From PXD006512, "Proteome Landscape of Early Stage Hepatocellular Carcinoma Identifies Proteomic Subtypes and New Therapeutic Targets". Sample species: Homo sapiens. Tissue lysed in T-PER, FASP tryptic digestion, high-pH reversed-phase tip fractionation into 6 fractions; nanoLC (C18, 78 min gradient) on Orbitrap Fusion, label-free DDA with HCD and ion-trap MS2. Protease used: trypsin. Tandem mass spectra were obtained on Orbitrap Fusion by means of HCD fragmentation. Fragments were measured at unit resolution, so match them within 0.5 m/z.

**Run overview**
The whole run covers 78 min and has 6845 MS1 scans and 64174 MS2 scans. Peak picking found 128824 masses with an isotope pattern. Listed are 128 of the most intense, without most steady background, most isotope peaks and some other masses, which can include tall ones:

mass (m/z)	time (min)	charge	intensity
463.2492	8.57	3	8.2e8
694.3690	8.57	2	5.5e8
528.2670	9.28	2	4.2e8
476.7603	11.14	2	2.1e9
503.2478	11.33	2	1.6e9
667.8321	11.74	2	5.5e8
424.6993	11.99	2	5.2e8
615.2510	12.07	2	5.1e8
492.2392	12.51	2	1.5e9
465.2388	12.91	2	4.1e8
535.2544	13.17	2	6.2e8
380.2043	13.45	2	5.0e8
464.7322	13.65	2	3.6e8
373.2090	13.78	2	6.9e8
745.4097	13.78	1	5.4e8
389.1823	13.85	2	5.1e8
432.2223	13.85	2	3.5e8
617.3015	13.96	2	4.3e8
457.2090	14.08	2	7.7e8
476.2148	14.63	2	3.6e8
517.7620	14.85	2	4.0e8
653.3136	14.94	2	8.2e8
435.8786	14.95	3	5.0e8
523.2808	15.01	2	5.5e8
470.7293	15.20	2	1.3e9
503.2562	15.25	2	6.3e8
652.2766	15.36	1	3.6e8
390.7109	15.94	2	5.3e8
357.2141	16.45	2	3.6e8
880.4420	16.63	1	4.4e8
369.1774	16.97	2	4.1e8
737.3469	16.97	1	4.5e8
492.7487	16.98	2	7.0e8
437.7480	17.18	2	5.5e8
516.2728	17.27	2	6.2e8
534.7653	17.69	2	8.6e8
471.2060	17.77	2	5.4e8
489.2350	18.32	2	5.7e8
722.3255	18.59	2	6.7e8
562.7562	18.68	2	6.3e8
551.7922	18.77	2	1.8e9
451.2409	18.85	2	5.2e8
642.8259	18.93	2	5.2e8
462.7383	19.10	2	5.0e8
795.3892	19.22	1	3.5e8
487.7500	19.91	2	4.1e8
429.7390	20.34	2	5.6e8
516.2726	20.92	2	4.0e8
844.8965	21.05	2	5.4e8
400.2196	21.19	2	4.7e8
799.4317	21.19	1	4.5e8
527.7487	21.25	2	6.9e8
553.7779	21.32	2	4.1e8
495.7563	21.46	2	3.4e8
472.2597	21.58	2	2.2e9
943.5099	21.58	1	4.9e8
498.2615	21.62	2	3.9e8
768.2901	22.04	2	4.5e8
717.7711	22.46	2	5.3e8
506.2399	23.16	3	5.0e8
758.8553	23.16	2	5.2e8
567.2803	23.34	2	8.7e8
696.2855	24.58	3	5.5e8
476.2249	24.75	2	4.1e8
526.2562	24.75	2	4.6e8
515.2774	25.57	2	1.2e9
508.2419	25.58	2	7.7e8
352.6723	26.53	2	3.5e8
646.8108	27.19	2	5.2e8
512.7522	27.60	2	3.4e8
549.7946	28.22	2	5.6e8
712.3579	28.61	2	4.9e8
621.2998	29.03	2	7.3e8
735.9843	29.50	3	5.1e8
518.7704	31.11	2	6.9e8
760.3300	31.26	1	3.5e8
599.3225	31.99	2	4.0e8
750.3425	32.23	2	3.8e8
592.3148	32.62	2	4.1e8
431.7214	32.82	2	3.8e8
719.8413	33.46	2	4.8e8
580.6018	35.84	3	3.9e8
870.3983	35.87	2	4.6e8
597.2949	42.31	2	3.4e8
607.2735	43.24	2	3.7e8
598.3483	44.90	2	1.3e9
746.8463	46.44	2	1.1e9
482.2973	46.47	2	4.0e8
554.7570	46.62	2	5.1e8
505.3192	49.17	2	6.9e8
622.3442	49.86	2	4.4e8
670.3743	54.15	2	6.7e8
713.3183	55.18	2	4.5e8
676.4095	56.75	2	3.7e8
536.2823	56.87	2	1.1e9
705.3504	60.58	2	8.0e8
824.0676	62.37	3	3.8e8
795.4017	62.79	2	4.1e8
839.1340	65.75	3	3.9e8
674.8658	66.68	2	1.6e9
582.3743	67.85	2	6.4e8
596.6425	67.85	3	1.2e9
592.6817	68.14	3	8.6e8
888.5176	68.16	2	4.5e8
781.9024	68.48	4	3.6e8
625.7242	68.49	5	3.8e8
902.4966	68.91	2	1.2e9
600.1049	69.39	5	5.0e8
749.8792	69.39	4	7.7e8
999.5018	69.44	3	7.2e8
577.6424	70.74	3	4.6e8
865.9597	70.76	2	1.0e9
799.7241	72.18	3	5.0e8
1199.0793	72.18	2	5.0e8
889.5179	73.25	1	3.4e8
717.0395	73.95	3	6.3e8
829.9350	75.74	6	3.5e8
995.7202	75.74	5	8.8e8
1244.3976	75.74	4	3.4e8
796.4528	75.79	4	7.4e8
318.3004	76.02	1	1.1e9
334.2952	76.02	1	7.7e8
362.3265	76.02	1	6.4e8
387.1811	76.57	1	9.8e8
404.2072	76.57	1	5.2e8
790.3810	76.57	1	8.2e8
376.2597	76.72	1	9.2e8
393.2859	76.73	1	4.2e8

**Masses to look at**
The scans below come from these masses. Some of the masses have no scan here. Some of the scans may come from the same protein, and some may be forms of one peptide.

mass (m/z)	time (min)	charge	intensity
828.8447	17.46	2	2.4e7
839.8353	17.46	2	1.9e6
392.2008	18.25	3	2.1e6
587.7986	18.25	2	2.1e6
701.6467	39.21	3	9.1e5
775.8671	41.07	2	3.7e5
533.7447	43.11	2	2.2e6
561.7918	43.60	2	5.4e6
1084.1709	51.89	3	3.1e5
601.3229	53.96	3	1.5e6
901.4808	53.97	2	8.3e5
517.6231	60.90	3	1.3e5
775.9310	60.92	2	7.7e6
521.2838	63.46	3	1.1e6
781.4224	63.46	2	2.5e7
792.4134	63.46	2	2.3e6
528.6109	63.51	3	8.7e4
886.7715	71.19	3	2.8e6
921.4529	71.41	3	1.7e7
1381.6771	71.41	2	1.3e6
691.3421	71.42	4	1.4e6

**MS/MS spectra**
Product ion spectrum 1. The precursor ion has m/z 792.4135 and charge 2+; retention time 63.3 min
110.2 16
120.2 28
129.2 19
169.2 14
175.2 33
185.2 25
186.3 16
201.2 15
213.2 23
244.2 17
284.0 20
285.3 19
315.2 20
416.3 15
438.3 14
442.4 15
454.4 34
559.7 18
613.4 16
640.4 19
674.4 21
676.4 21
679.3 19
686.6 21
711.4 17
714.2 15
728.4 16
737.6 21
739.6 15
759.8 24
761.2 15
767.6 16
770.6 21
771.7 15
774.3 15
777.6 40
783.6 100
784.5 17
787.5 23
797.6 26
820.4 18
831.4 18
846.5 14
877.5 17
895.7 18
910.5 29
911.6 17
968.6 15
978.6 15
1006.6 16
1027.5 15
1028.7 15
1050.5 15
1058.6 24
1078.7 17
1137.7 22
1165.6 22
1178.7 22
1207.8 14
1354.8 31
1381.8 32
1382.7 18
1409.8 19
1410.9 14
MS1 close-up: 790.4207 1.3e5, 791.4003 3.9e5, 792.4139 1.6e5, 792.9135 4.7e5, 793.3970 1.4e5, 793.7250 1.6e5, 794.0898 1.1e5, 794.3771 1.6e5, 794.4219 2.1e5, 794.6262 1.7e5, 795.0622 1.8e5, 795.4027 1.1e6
Interpretation: no confident match

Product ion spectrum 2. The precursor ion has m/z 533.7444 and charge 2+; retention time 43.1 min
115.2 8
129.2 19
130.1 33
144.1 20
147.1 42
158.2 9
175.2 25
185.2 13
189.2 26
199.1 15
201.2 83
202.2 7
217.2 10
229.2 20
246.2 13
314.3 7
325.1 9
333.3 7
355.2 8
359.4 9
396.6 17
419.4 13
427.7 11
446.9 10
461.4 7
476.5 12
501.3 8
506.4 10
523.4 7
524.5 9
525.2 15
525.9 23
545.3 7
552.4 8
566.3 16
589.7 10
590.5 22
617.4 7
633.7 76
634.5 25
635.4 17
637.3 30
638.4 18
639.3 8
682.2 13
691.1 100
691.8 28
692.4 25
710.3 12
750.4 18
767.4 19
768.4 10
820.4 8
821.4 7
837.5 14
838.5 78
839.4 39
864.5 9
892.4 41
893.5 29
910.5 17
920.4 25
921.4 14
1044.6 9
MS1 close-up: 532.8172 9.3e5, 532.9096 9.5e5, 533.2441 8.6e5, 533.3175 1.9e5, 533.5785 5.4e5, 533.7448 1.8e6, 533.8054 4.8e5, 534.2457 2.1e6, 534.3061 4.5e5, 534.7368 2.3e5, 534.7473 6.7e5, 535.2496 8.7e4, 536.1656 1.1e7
Interpretation: DLAEDAPWK + a sodium ion in place of a proton (+21.982 Da) (site open)
Estimated confidence: highly likely, 90%
Other possibilities: n/a
Peak identities:
y1-H2O 129.2
y1-NH3 130.1
y1 147.1
a2 201.2
b2 229.2
y2 333.3
y8++ 476.5
y4 501.3
b5 566.3
b6 637.3
y5 638.4
y5 isotope 639.3
y6-NH3 750.4
y6 767.4
y6 isotope 768.4
y7-H2O 820.4
y7 838.5
y7 isotope 839.4
b8 920.4
b8 isotope 921.4

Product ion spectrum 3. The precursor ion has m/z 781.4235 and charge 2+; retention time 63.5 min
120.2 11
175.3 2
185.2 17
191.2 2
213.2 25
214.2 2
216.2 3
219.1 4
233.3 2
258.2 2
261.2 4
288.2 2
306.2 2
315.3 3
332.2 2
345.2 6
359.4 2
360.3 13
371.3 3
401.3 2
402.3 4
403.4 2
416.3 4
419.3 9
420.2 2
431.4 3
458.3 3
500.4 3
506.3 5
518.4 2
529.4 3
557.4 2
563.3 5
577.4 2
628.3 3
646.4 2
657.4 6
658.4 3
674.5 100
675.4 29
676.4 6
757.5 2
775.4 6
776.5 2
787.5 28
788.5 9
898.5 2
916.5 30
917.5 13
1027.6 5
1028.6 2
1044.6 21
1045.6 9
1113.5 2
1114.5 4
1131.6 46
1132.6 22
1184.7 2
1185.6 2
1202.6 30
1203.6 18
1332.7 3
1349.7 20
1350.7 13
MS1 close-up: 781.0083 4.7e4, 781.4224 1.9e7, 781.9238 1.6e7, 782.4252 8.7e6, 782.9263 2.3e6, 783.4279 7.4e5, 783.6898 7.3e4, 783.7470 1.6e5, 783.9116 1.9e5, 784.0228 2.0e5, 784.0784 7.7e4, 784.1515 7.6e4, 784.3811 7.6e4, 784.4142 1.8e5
Interpretation: VLFASQEIPASPFR
Estimated confidence: almost certain, 99%
Other possibilities: n/a
Peak identities:
immonium F 120.2
y1 175.3
a2 185.2
b2 213.2
a3 332.2
b3 360.3
y3-H2O 401.3
y3-NH3 402.3
y3 419.3
y3 isotope 420.2
b4 431.4
b5-H2O 500.4
y4 506.3
b5 518.4
y5 577.4
b6-H2O 628.3
b6 646.4
y6-NH3 657.4
y6 674.5
b7-H2O 757.5
b7 775.4
b7 isotope 776.5
y7 787.5
y7 isotope 788.5
y8-H2O 898.5
y8 916.5
y8 isotope 917.5
y9-NH3 1027.6
y9-NH3 isotope 1028.6
y9 1044.6
y9 isotope 1045.6
y10-H2O 1113.5
y10-NH3 1114.5
y10 1131.6
y10 isotope 1132.6
y11-H2O 1184.7
y11-NH3 1185.6
y11 1202.6
y11 isotope 1203.6
y12-NH3 1332.7
y12 1349.7
y12 isotope 1350.7

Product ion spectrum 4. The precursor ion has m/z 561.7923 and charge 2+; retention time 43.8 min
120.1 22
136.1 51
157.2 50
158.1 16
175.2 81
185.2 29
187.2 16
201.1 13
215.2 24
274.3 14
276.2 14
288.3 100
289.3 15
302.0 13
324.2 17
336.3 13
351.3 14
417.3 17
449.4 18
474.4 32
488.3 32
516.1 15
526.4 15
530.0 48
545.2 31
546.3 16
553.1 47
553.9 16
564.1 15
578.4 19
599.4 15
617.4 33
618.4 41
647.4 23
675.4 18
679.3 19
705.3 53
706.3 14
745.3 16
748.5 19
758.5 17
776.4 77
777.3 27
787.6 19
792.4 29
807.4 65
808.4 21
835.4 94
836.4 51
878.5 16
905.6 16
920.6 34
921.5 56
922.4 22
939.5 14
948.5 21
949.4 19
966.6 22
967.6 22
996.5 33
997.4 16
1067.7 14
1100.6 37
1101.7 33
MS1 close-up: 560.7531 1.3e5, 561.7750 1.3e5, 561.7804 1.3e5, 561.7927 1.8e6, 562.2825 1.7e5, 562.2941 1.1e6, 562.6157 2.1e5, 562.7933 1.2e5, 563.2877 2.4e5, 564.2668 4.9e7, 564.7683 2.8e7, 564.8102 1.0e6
Interpretation: ALELEQELR and a sodium ion in place of a proton (+21.982 Da), position not fixed by the fragments
Estimated confidence: highly likely, 90%
Other possibilities: n/a
Peak identities:
a2 157.2
y1 175.2
b2 185.2
y2 288.3
b3 336.3
y3 417.3
b4 449.4
y8++ 526.4
y4 545.2
precursor-H2O++ 553.1
b5 578.4
y6 787.6
b7 835.4
b7 isotope 836.4
b8 948.5

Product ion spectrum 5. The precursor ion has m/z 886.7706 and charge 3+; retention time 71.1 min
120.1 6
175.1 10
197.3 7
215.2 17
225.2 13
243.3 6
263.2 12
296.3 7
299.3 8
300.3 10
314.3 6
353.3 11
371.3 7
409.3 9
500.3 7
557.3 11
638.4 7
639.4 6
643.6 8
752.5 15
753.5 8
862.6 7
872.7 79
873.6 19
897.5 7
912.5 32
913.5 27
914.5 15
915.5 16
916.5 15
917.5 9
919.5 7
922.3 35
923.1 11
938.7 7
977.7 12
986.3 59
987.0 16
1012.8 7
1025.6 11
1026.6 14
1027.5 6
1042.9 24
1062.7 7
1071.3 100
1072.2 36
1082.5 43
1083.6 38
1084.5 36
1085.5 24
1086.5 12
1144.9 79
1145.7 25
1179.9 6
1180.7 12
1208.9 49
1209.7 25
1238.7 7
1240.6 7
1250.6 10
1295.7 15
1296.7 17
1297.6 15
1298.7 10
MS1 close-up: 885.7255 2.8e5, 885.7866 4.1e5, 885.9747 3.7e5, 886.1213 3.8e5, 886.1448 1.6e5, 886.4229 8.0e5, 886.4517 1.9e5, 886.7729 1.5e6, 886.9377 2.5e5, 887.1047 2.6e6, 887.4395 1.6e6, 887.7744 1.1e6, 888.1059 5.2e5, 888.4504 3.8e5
Interpretation: ELGAFGLQVPSELGGVGLC(+57.02)NTQYAR with a sodium ion in place of a proton (+21.982 Da); the site is not settled
Estimated confidence: highly likely, 90%
Other possibilities: n/a
Peak identities:
immonium F 120.1
y1 175.1
a2 215.2
b2-H2O 225.2
b2 243.3
b3 300.3
b4-H2O 353.3
b4 371.3
y3 409.3
b5-H2O 500.3
b6-H2O 557.3
y5 638.4
y6 752.5
y6 isotope 753.5
y16++ 872.7
b9-H2O 897.5
y7 912.5
b9 915.5
y17++ 922.3
y18++ 986.3
y8 1025.6
y19++ 1042.9
y20++ 1071.3
y9 1082.5
y21++ 1144.9
y23++ 1208.9
y11 1238.7
b12 1250.6
y12 1295.7

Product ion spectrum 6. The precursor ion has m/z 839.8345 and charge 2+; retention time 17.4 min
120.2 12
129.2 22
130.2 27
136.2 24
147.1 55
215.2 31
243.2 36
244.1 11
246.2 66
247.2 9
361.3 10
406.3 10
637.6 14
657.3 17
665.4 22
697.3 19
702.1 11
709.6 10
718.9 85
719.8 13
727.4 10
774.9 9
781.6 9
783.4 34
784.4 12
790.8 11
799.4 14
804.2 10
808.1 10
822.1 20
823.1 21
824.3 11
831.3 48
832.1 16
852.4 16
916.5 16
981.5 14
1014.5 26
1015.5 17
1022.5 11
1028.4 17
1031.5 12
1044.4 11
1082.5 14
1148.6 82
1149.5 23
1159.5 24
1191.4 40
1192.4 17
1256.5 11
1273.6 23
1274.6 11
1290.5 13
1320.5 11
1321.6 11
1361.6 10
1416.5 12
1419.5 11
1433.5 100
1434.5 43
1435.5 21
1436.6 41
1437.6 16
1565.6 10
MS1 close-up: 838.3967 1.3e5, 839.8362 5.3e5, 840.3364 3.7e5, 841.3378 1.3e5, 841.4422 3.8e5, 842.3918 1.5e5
Interpretation: IEYNDQNDGSC(+57.02)DVK with a sodium ion in place of a proton (+21.982 Da) (unlocalised)
Estimated confidence: highly likely, 90%
Other possibilities: n/a
Peak identities:
y1-NH3 130.2
immonium Y 136.2
y1 147.1
a2 215.2
b2 243.2
y2 246.2
y3 361.3
b3 406.3
y11++ 637.6
b5 657.3
y6 665.4
y12++ 718.9
y13++ 783.4
precursor-H2O++ 831.3
b8 1014.5
b8 isotope 1015.5
y9 1022.5
y10 1159.5
y11-NH3 1256.5
y11 1273.6
y11 isotope 1274.6
a11 1290.5
b12-NH3 1416.5
b12 1433.5
b12 isotope 1434.5
y12 1436.6
y12 isotope 1437.6
y13 1565.6

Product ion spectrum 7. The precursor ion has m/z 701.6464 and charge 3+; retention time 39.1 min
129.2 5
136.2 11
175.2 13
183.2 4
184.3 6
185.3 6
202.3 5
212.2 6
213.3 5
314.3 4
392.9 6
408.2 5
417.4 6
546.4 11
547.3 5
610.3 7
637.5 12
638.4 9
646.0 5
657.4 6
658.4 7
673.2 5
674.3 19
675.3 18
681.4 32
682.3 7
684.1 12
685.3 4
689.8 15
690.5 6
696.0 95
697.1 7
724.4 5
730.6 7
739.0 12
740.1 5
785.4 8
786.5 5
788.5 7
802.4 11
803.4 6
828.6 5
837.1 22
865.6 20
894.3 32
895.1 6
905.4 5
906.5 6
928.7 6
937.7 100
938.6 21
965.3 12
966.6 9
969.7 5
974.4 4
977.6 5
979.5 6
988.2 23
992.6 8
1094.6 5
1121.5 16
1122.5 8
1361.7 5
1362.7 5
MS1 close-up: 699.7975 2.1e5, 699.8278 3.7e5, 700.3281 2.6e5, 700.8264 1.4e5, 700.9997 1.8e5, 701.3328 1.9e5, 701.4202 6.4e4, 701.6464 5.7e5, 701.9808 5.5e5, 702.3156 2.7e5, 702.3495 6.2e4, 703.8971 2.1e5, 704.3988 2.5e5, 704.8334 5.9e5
Interpretation: unidentified

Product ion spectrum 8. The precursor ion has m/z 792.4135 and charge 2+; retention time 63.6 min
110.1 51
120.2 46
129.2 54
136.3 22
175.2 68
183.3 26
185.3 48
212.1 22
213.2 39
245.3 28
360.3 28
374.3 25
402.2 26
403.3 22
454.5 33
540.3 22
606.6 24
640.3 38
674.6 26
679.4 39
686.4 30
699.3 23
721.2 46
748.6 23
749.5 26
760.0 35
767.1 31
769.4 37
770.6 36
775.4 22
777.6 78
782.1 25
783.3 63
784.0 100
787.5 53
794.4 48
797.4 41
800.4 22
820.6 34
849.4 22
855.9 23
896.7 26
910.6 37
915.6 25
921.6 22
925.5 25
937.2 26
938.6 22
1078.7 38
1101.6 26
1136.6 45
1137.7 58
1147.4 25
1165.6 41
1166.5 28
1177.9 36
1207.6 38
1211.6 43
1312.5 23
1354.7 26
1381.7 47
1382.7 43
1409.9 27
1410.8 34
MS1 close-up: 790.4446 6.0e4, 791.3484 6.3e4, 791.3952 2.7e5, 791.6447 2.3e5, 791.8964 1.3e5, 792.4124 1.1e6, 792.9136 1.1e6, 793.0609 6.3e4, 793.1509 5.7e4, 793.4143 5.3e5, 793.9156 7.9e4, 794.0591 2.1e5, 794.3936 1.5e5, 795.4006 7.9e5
Relative to scan 3, this peptide measures about 21.98 Da heavier. Recurring here: scan 3's b2, b3, y1, y6 and y7. Shifted by that mass: scan 3's b7 to 797.4, y8 to 938.6.
Interpretation: VLFASQEIPASPFR, carrying a sodium ion in place of a proton (+21.982 Da) at an undetermined site
Estimated confidence: highly likely, 90%
Other possibilities: n/a
Peak identities:
immonium F 120.2
y1 175.2
a2 185.3
b2 213.2
b3 360.3
y3-NH3 402.2
y6 674.6
y12++ 686.4
precursor-H2O++ 783.3
y7 787.5
b7 797.4
b8 910.6
y8 938.6
b10 1078.7
b11 1165.6
b11 isotope 1166.5
y12-NH3 1354.7
b13 1409.9

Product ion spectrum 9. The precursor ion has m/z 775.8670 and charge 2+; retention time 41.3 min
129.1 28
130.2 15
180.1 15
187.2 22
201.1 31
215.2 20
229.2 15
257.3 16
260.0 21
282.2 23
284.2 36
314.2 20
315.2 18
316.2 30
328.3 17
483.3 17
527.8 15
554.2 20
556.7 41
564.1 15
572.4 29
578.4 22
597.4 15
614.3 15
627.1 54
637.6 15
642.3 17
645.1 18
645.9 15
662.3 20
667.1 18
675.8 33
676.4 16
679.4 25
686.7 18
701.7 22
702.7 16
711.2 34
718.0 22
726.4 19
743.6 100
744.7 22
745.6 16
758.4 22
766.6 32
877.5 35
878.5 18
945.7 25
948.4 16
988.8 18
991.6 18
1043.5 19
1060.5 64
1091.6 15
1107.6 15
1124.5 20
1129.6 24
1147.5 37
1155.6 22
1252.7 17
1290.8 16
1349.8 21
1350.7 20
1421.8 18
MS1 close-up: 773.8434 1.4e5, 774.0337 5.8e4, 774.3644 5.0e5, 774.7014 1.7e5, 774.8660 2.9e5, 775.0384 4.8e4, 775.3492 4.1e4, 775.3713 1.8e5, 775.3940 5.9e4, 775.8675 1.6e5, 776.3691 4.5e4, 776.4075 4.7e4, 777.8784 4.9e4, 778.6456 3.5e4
Interpretation: EVKSQNGEFM(+15.99)THK
Estimated confidence: almost certain, 99%
Other possibilities: n/a
Peak identities:
y1-H2O 129.1
a2 201.1
b2 229.2
y2 284.2
b5-H2O or y9++ 554.2
b5 572.4
y5 679.4
y12++ 711.2
b7-NH3 726.4
b7 743.6
b7 isotope 744.7
precursor-H2O++ 766.6
y9 1107.6
y12 1421.8

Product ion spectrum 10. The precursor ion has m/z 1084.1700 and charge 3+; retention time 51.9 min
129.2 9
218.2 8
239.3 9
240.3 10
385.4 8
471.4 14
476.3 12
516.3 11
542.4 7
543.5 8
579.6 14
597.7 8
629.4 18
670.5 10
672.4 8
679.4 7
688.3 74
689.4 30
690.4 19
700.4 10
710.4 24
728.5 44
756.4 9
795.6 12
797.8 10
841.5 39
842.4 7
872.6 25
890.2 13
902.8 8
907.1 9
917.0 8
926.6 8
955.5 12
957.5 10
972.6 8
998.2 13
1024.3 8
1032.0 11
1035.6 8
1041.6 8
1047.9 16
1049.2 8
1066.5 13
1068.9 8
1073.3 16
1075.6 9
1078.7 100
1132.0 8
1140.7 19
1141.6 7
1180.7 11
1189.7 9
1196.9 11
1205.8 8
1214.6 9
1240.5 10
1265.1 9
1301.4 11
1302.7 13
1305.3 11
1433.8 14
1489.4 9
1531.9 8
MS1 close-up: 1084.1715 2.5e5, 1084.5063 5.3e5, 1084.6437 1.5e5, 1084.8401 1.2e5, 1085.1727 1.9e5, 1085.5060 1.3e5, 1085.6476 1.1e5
Interpretation: QKQEEESLGQVTDQVEVNAQNSVPDEEAK plus a sodium ion in place of a proton (+21.982 Da), site not determined
Estimated confidence: highly likely, 90%
Other possibilities: n/a
Peak identities:
b2++ or y1-H2O 129.2
y2 218.2
y4 476.3
b10++ 579.6
b12++ 679.4
y6 688.3
y6 isotope 689.4
b15-H2O++ or b7-H2O 841.5
y16++ 890.2
b16-H2O++ 917.0
b8-NH3 955.5
b8 972.6
y18++ 998.2
y28+++ 1041.6
y19++ 1047.9
b20++ 1132.0
y22++ 1196.9
y23++ 1240.5
y12 1301.4
y26++ 1433.8

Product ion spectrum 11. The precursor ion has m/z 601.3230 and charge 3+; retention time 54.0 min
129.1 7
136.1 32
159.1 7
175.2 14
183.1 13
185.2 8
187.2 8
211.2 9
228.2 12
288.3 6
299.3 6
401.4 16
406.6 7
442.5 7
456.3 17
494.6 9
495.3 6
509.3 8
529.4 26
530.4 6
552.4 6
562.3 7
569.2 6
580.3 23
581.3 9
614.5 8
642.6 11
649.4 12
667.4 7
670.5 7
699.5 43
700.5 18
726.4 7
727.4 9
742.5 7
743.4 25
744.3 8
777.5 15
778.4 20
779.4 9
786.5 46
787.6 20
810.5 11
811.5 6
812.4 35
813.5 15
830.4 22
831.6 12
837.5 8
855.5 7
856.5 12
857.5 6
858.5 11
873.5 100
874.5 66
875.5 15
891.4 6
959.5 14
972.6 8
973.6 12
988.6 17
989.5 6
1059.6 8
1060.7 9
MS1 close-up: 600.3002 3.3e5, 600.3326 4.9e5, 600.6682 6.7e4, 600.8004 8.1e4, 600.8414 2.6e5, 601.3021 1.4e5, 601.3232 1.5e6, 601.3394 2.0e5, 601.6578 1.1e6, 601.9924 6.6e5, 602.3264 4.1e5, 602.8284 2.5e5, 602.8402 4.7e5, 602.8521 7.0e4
Interpretation: GGHSLGAYSVSSGIQLIR
Estimated confidence: almost certain, 99%
Other possibilities: n/a
Peak identities:
immonium Y 136.1
y1 175.2
y2 288.3
y3 401.4
b10-H2O++ 456.3
b6 509.3
y4 529.4
b7-H2O 562.3
b7 580.3
b7 isotope 581.3
y5 642.6
y6 699.5
y6 isotope 700.5
b8 743.4
b8 isotope 744.3
y7 786.5
y7 isotope 787.6
b9-H2O 812.4
b9-H2O isotope 813.5
b9 830.4
b9 isotope 831.6
y8-H2O 855.5
y8-NH3 856.5
y8-NH3 isotope 857.5
y8 873.5
y8 isotope 874.5
y9 972.6
y10 1059.6

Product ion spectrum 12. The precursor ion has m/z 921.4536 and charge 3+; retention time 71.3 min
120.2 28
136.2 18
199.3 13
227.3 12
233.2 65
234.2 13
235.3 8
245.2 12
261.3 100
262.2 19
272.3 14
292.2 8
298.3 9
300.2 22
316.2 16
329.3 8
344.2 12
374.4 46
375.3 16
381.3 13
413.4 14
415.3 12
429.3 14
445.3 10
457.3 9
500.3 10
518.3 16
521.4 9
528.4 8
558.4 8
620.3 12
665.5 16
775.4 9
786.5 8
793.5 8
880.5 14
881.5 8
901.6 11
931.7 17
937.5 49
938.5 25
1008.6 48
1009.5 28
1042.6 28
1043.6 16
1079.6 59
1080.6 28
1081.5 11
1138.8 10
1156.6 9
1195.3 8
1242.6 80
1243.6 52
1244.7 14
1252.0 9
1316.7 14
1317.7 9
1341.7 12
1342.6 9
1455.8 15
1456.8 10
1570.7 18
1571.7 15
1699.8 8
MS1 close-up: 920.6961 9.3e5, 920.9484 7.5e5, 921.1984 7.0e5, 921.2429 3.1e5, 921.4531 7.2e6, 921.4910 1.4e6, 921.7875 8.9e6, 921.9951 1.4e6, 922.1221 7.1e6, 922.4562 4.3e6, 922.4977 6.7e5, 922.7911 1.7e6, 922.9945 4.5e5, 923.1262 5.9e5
Interpretation: LFLLADEVYQDNVYAAGSQFHSFK
Estimated confidence: almost certain, 99%
Other possibilities: n/a
Peak identities:
immonium F 120.2
immonium Y 136.2
a2 233.2
b2 261.3
b3 374.4
b3 isotope 375.3
y3 381.3
y4-H2O 500.3
y4 518.3
b5 558.4
y5 665.5
y6-H2O 775.4
y6 793.5
y7 880.5
y7 isotope 881.5
b8 901.6
y16++ 931.7
y8 937.5
y8 isotope 938.5
y9 1008.6
y9 isotope 1009.5
y10 1079.6
y10 isotope 1080.6
y20++ 1138.8
y21++ 1195.3
y11 1242.6
y11 isotope 1243.6
y22++ 1252.0
y12 1341.7
y12 isotope 1342.6
y13 1455.8
y13 isotope 1456.8
y14 1570.7
y14 isotope 1571.7

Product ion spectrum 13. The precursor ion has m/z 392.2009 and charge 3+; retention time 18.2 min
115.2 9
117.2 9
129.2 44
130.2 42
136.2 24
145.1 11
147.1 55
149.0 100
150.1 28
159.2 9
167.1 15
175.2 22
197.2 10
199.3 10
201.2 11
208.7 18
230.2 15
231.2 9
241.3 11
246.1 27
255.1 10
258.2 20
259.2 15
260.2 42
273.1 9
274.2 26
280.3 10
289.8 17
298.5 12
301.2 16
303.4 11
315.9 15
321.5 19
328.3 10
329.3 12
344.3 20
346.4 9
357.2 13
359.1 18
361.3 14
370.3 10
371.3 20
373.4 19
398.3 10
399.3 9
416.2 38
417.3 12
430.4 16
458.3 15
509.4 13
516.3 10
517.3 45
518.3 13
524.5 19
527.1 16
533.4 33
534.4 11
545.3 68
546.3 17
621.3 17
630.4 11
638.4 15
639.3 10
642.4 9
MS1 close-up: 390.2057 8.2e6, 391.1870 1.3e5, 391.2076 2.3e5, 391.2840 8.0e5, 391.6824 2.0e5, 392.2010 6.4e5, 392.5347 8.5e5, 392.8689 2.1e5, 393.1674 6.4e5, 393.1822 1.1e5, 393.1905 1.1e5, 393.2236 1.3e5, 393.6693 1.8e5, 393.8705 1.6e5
Interpretation: SGRDEPC(+57.02)LLK
Estimated confidence: almost certain, 99%
Other possibilities: n/a
Peak identities:
y1-H2O 129.2
b2 145.1
y1 147.1
y2 260.2
b5++ or a3 273.1
b3 301.2
y5++ 315.9
y3 373.4
b4-H2O 398.3
b4 416.2
b4 isotope 417.3
b8++ 458.3
y4 533.4
y4 isotope 534.4
b5 545.3
b5 isotope 546.3
y5 630.4
b6 642.4

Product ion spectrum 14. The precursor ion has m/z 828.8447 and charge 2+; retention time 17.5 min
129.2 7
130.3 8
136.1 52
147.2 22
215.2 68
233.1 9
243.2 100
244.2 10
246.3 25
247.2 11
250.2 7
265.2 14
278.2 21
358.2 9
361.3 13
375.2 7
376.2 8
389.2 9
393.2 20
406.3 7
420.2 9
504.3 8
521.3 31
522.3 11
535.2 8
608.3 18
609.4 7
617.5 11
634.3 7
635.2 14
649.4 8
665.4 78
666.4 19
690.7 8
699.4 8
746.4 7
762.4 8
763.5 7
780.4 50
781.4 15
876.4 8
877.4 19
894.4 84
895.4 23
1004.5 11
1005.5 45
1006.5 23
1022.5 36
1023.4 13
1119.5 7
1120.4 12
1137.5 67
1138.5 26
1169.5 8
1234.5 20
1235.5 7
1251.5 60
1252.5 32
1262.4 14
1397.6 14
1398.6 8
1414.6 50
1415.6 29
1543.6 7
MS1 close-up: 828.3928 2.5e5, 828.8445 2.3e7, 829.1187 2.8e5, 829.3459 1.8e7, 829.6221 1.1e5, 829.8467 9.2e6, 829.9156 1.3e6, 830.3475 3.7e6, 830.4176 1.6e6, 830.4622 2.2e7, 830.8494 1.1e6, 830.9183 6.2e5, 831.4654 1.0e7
Compared with scan 6, the neutral mass is about 21.98 Da lighter. Shared peaks include that scan's b2, b3, y1, y2, y3, y6 and y9. Shifted by that mass: that scan's b5 to 635.2, y10 to 1137.5, y11 to 1251.5, y12 to 1414.6, y13 to 1543.6.
Interpretation: IEYNDQNDGSC(+57.02)DVK
Estimated confidence: almost certain, 99%
Other possibilities: n/a
Peak identities:
y1-H2O 129.2
y1-NH3 130.3
immonium Y 136.1
y1 147.2
a2 215.2
b2 243.2
y2 246.3
y3 361.3
b3-NH3 389.2
b3 406.3
y4-NH3 504.3
y4 521.3
y4 isotope 522.3
y5 608.3
y5 isotope 609.4
y11-H2O++ or b5-H2O 617.5
b5 635.2
y6 665.4
y6 isotope 666.4
b6-NH3 746.4
y7-H2O 762.4
y7 780.4
y7 isotope 781.4
y8-H2O 876.4
b7 877.4
y8 894.4
y8 isotope 895.4
y9-H2O 1004.5
y9-NH3 1005.5
y9-NH3 isotope 1006.5
y9 1022.5
y9 isotope 1023.4
y10-NH3 1120.4
y10 1137.5
y10 isotope 1138.5
y11-NH3 1234.5
y11-NH3 isotope 1235.5
y11 1251.5
y11 isotope 1252.5
y12-NH3 1397.6
y12-NH3 isotope 1398.6
y12 1414.6
y12 isotope 1415.6
y13 1543.6

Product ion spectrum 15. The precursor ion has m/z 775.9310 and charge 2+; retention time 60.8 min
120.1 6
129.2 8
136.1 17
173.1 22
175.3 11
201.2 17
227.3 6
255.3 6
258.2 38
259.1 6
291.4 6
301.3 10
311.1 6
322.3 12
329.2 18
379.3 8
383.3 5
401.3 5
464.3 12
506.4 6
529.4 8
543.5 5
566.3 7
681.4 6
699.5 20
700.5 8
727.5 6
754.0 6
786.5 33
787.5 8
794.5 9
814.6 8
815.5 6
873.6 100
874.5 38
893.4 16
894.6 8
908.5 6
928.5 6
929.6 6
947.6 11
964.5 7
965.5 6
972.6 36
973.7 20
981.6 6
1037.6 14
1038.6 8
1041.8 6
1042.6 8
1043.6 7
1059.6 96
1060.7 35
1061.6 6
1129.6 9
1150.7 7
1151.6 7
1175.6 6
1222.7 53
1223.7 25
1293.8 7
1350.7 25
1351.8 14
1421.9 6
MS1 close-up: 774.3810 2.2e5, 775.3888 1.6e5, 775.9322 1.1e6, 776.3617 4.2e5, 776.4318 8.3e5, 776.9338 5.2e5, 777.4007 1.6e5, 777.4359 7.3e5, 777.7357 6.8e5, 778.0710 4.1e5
Relative to scan 11, this peptide measures about 251.10 Da lighter. Recurring here: scan 11's y1, y3, y4, y6, y7, y8, y9 and y10. Shifted by that mass: that scan's b6 to 258.2 (b3 here), b7 to 329.2 (b4 here).
Interpretation: SLGAYSVSSGIQLIR
Estimated confidence: almost certain, 99%
Other possibilities: n/a
Peak identities:
immonium Y 136.1
a2 173.1
y1 175.3
b2 201.2
b3 258.2
a4 301.3
b4-H2O 311.1
b4 329.2
y3-H2O 383.3
y3 401.3
a5 464.3
y4 529.4
y6-H2O 681.4
y6 699.5
y6 isotope 700.5
y7 786.5
y7 isotope 787.5
y8 873.6
y8 isotope 874.5
y9 972.6
y9 isotope 973.7
y10-NH3 1042.6
y10 1059.6
y10 isotope 1060.7
b12 1150.7
y11 1222.7
y11 isotope 1223.7
y12 1293.8
y13 1350.7
y13 isotope 1351.8

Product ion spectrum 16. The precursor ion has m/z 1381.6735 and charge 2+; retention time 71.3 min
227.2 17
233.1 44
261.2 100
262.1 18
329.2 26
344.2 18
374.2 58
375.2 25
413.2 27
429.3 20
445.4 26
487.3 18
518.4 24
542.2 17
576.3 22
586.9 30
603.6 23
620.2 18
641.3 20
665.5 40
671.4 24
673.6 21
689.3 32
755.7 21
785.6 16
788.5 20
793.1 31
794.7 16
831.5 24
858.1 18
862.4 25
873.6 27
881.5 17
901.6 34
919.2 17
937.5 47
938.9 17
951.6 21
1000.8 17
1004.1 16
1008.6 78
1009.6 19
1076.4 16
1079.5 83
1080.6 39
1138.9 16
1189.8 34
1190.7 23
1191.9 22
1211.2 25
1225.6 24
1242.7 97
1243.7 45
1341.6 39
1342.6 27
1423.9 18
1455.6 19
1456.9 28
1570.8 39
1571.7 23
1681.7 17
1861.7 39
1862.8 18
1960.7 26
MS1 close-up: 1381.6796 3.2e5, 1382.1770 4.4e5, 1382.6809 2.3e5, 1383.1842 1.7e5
The same neutral mass as scan 12, in a different charge state and at about the same time. Shared peaks include that scan's y6, y8, y9, y10, y11, y12, y13 and y14.
Interpretation: LFLLADEVYQDNVYAAGSQFHSFK
Estimated confidence: almost certain, 99%
Other possibilities: n/a
Peak identities:
a2 233.1
b2 261.2
b3 374.2
b4 487.3
y4 518.4
y5 665.5
y12++ 671.4
b6 673.6
y6 793.1
y7-H2O 862.4
a8 873.6
b8 901.6
y8 937.5
y9 1008.6
y9 isotope 1009.6
y10 1079.5
y10 isotope 1080.6
y11-NH3 1225.6
y11 1242.7
y11 isotope 1243.7
y12 1341.6
y12 isotope 1342.6
y13 1455.6
y14 1570.8
y14 isotope 1571.7
y15-NH3 1681.7
y16 1861.7
y16 isotope 1862.8
y17 1960.7

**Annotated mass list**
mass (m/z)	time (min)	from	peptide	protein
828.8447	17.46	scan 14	IEYNDQNDGSC(+57.02)DVK	FLNB
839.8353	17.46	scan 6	IEYNDQNDGSC(+57.02)DVK, carrying a sodium ion in place of a proton (+21.982 Da) at an undetermined site	FLNB
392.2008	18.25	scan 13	SGRDEPC(+57.02)LLK	FLNB
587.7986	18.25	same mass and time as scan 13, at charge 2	SGRDEPC(+57.02)LLK	FLNB
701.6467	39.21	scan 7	no label	-
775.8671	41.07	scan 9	EVKSQNGEFM(+15.99)THK	CALD1
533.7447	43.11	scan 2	DLAEDAPWK with a sodium ion in place of a proton (+21.982 Da) (unlocalised)	FLNB (or a close relative)
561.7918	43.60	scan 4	ALELEQELR plus a sodium ion in place of a proton (+21.982 Da), site not determined	GPT
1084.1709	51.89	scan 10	QKQEEESLGQVTDQVEVNAQNSVPDEEAK with a sodium ion in place of a proton (+21.982 Da); the site is not settled	CALD1
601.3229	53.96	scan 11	GGHSLGAYSVSSGIQLIR	GPT
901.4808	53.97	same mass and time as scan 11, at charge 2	GGHSLGAYSVSSGIQLIR	GPT
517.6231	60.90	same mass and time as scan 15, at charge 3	SLGAYSVSSGIQLIR	GPT
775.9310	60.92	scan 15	SLGAYSVSSGIQLIR	GPT
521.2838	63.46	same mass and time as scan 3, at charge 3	VLFASQEIPASPFR	FLNB
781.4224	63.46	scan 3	VLFASQEIPASPFR	FLNB
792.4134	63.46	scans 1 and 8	VLFASQEIPASPFR and a sodium ion in place of a proton (+21.982 Da), position not fixed by the fragments	FLNB
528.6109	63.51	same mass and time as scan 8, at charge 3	VLFASQEIPASPFR and a sodium ion in place of a proton (+21.982 Da), position not fixed by the fragments	FLNB
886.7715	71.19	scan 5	ELGAFGLQVPSELGGVGLC(+57.02)NTQYAR with a sodium ion in place of a proton (+21.982 Da) (unlocalised)	ACADVL
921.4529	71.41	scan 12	LFLLADEVYQDNVYAAGSQFHSFK	GPT
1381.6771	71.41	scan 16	LFLLADEVYQDNVYAAGSQFHSFK	GPT
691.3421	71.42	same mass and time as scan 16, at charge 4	LFLLADEVYQDNVYAAGSQFHSFK	GPT

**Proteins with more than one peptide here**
- Scans 2, 3, 6, 8, 13 and 14: 4 peptides of Filamin-B (FLNB, O75369). These scans cover residues 7-15, 594-607, 823-836 and 1946-1955 of its 2602 residues. 1 of the peptides could also come from a close relative.
- Scans 4, 11, 12, 15 and 16: 4 peptides of Alanine aminotransferase 1 (GPT, P24298). These scans cover residues 45-53, 116-133 and 267-290 of its 496 residues.
- Scans 9 and 10: 2 peptides of Caldesmon (CALD1, Q05682). These scans cover residues 52-80 and 490-502 of its 793 residues.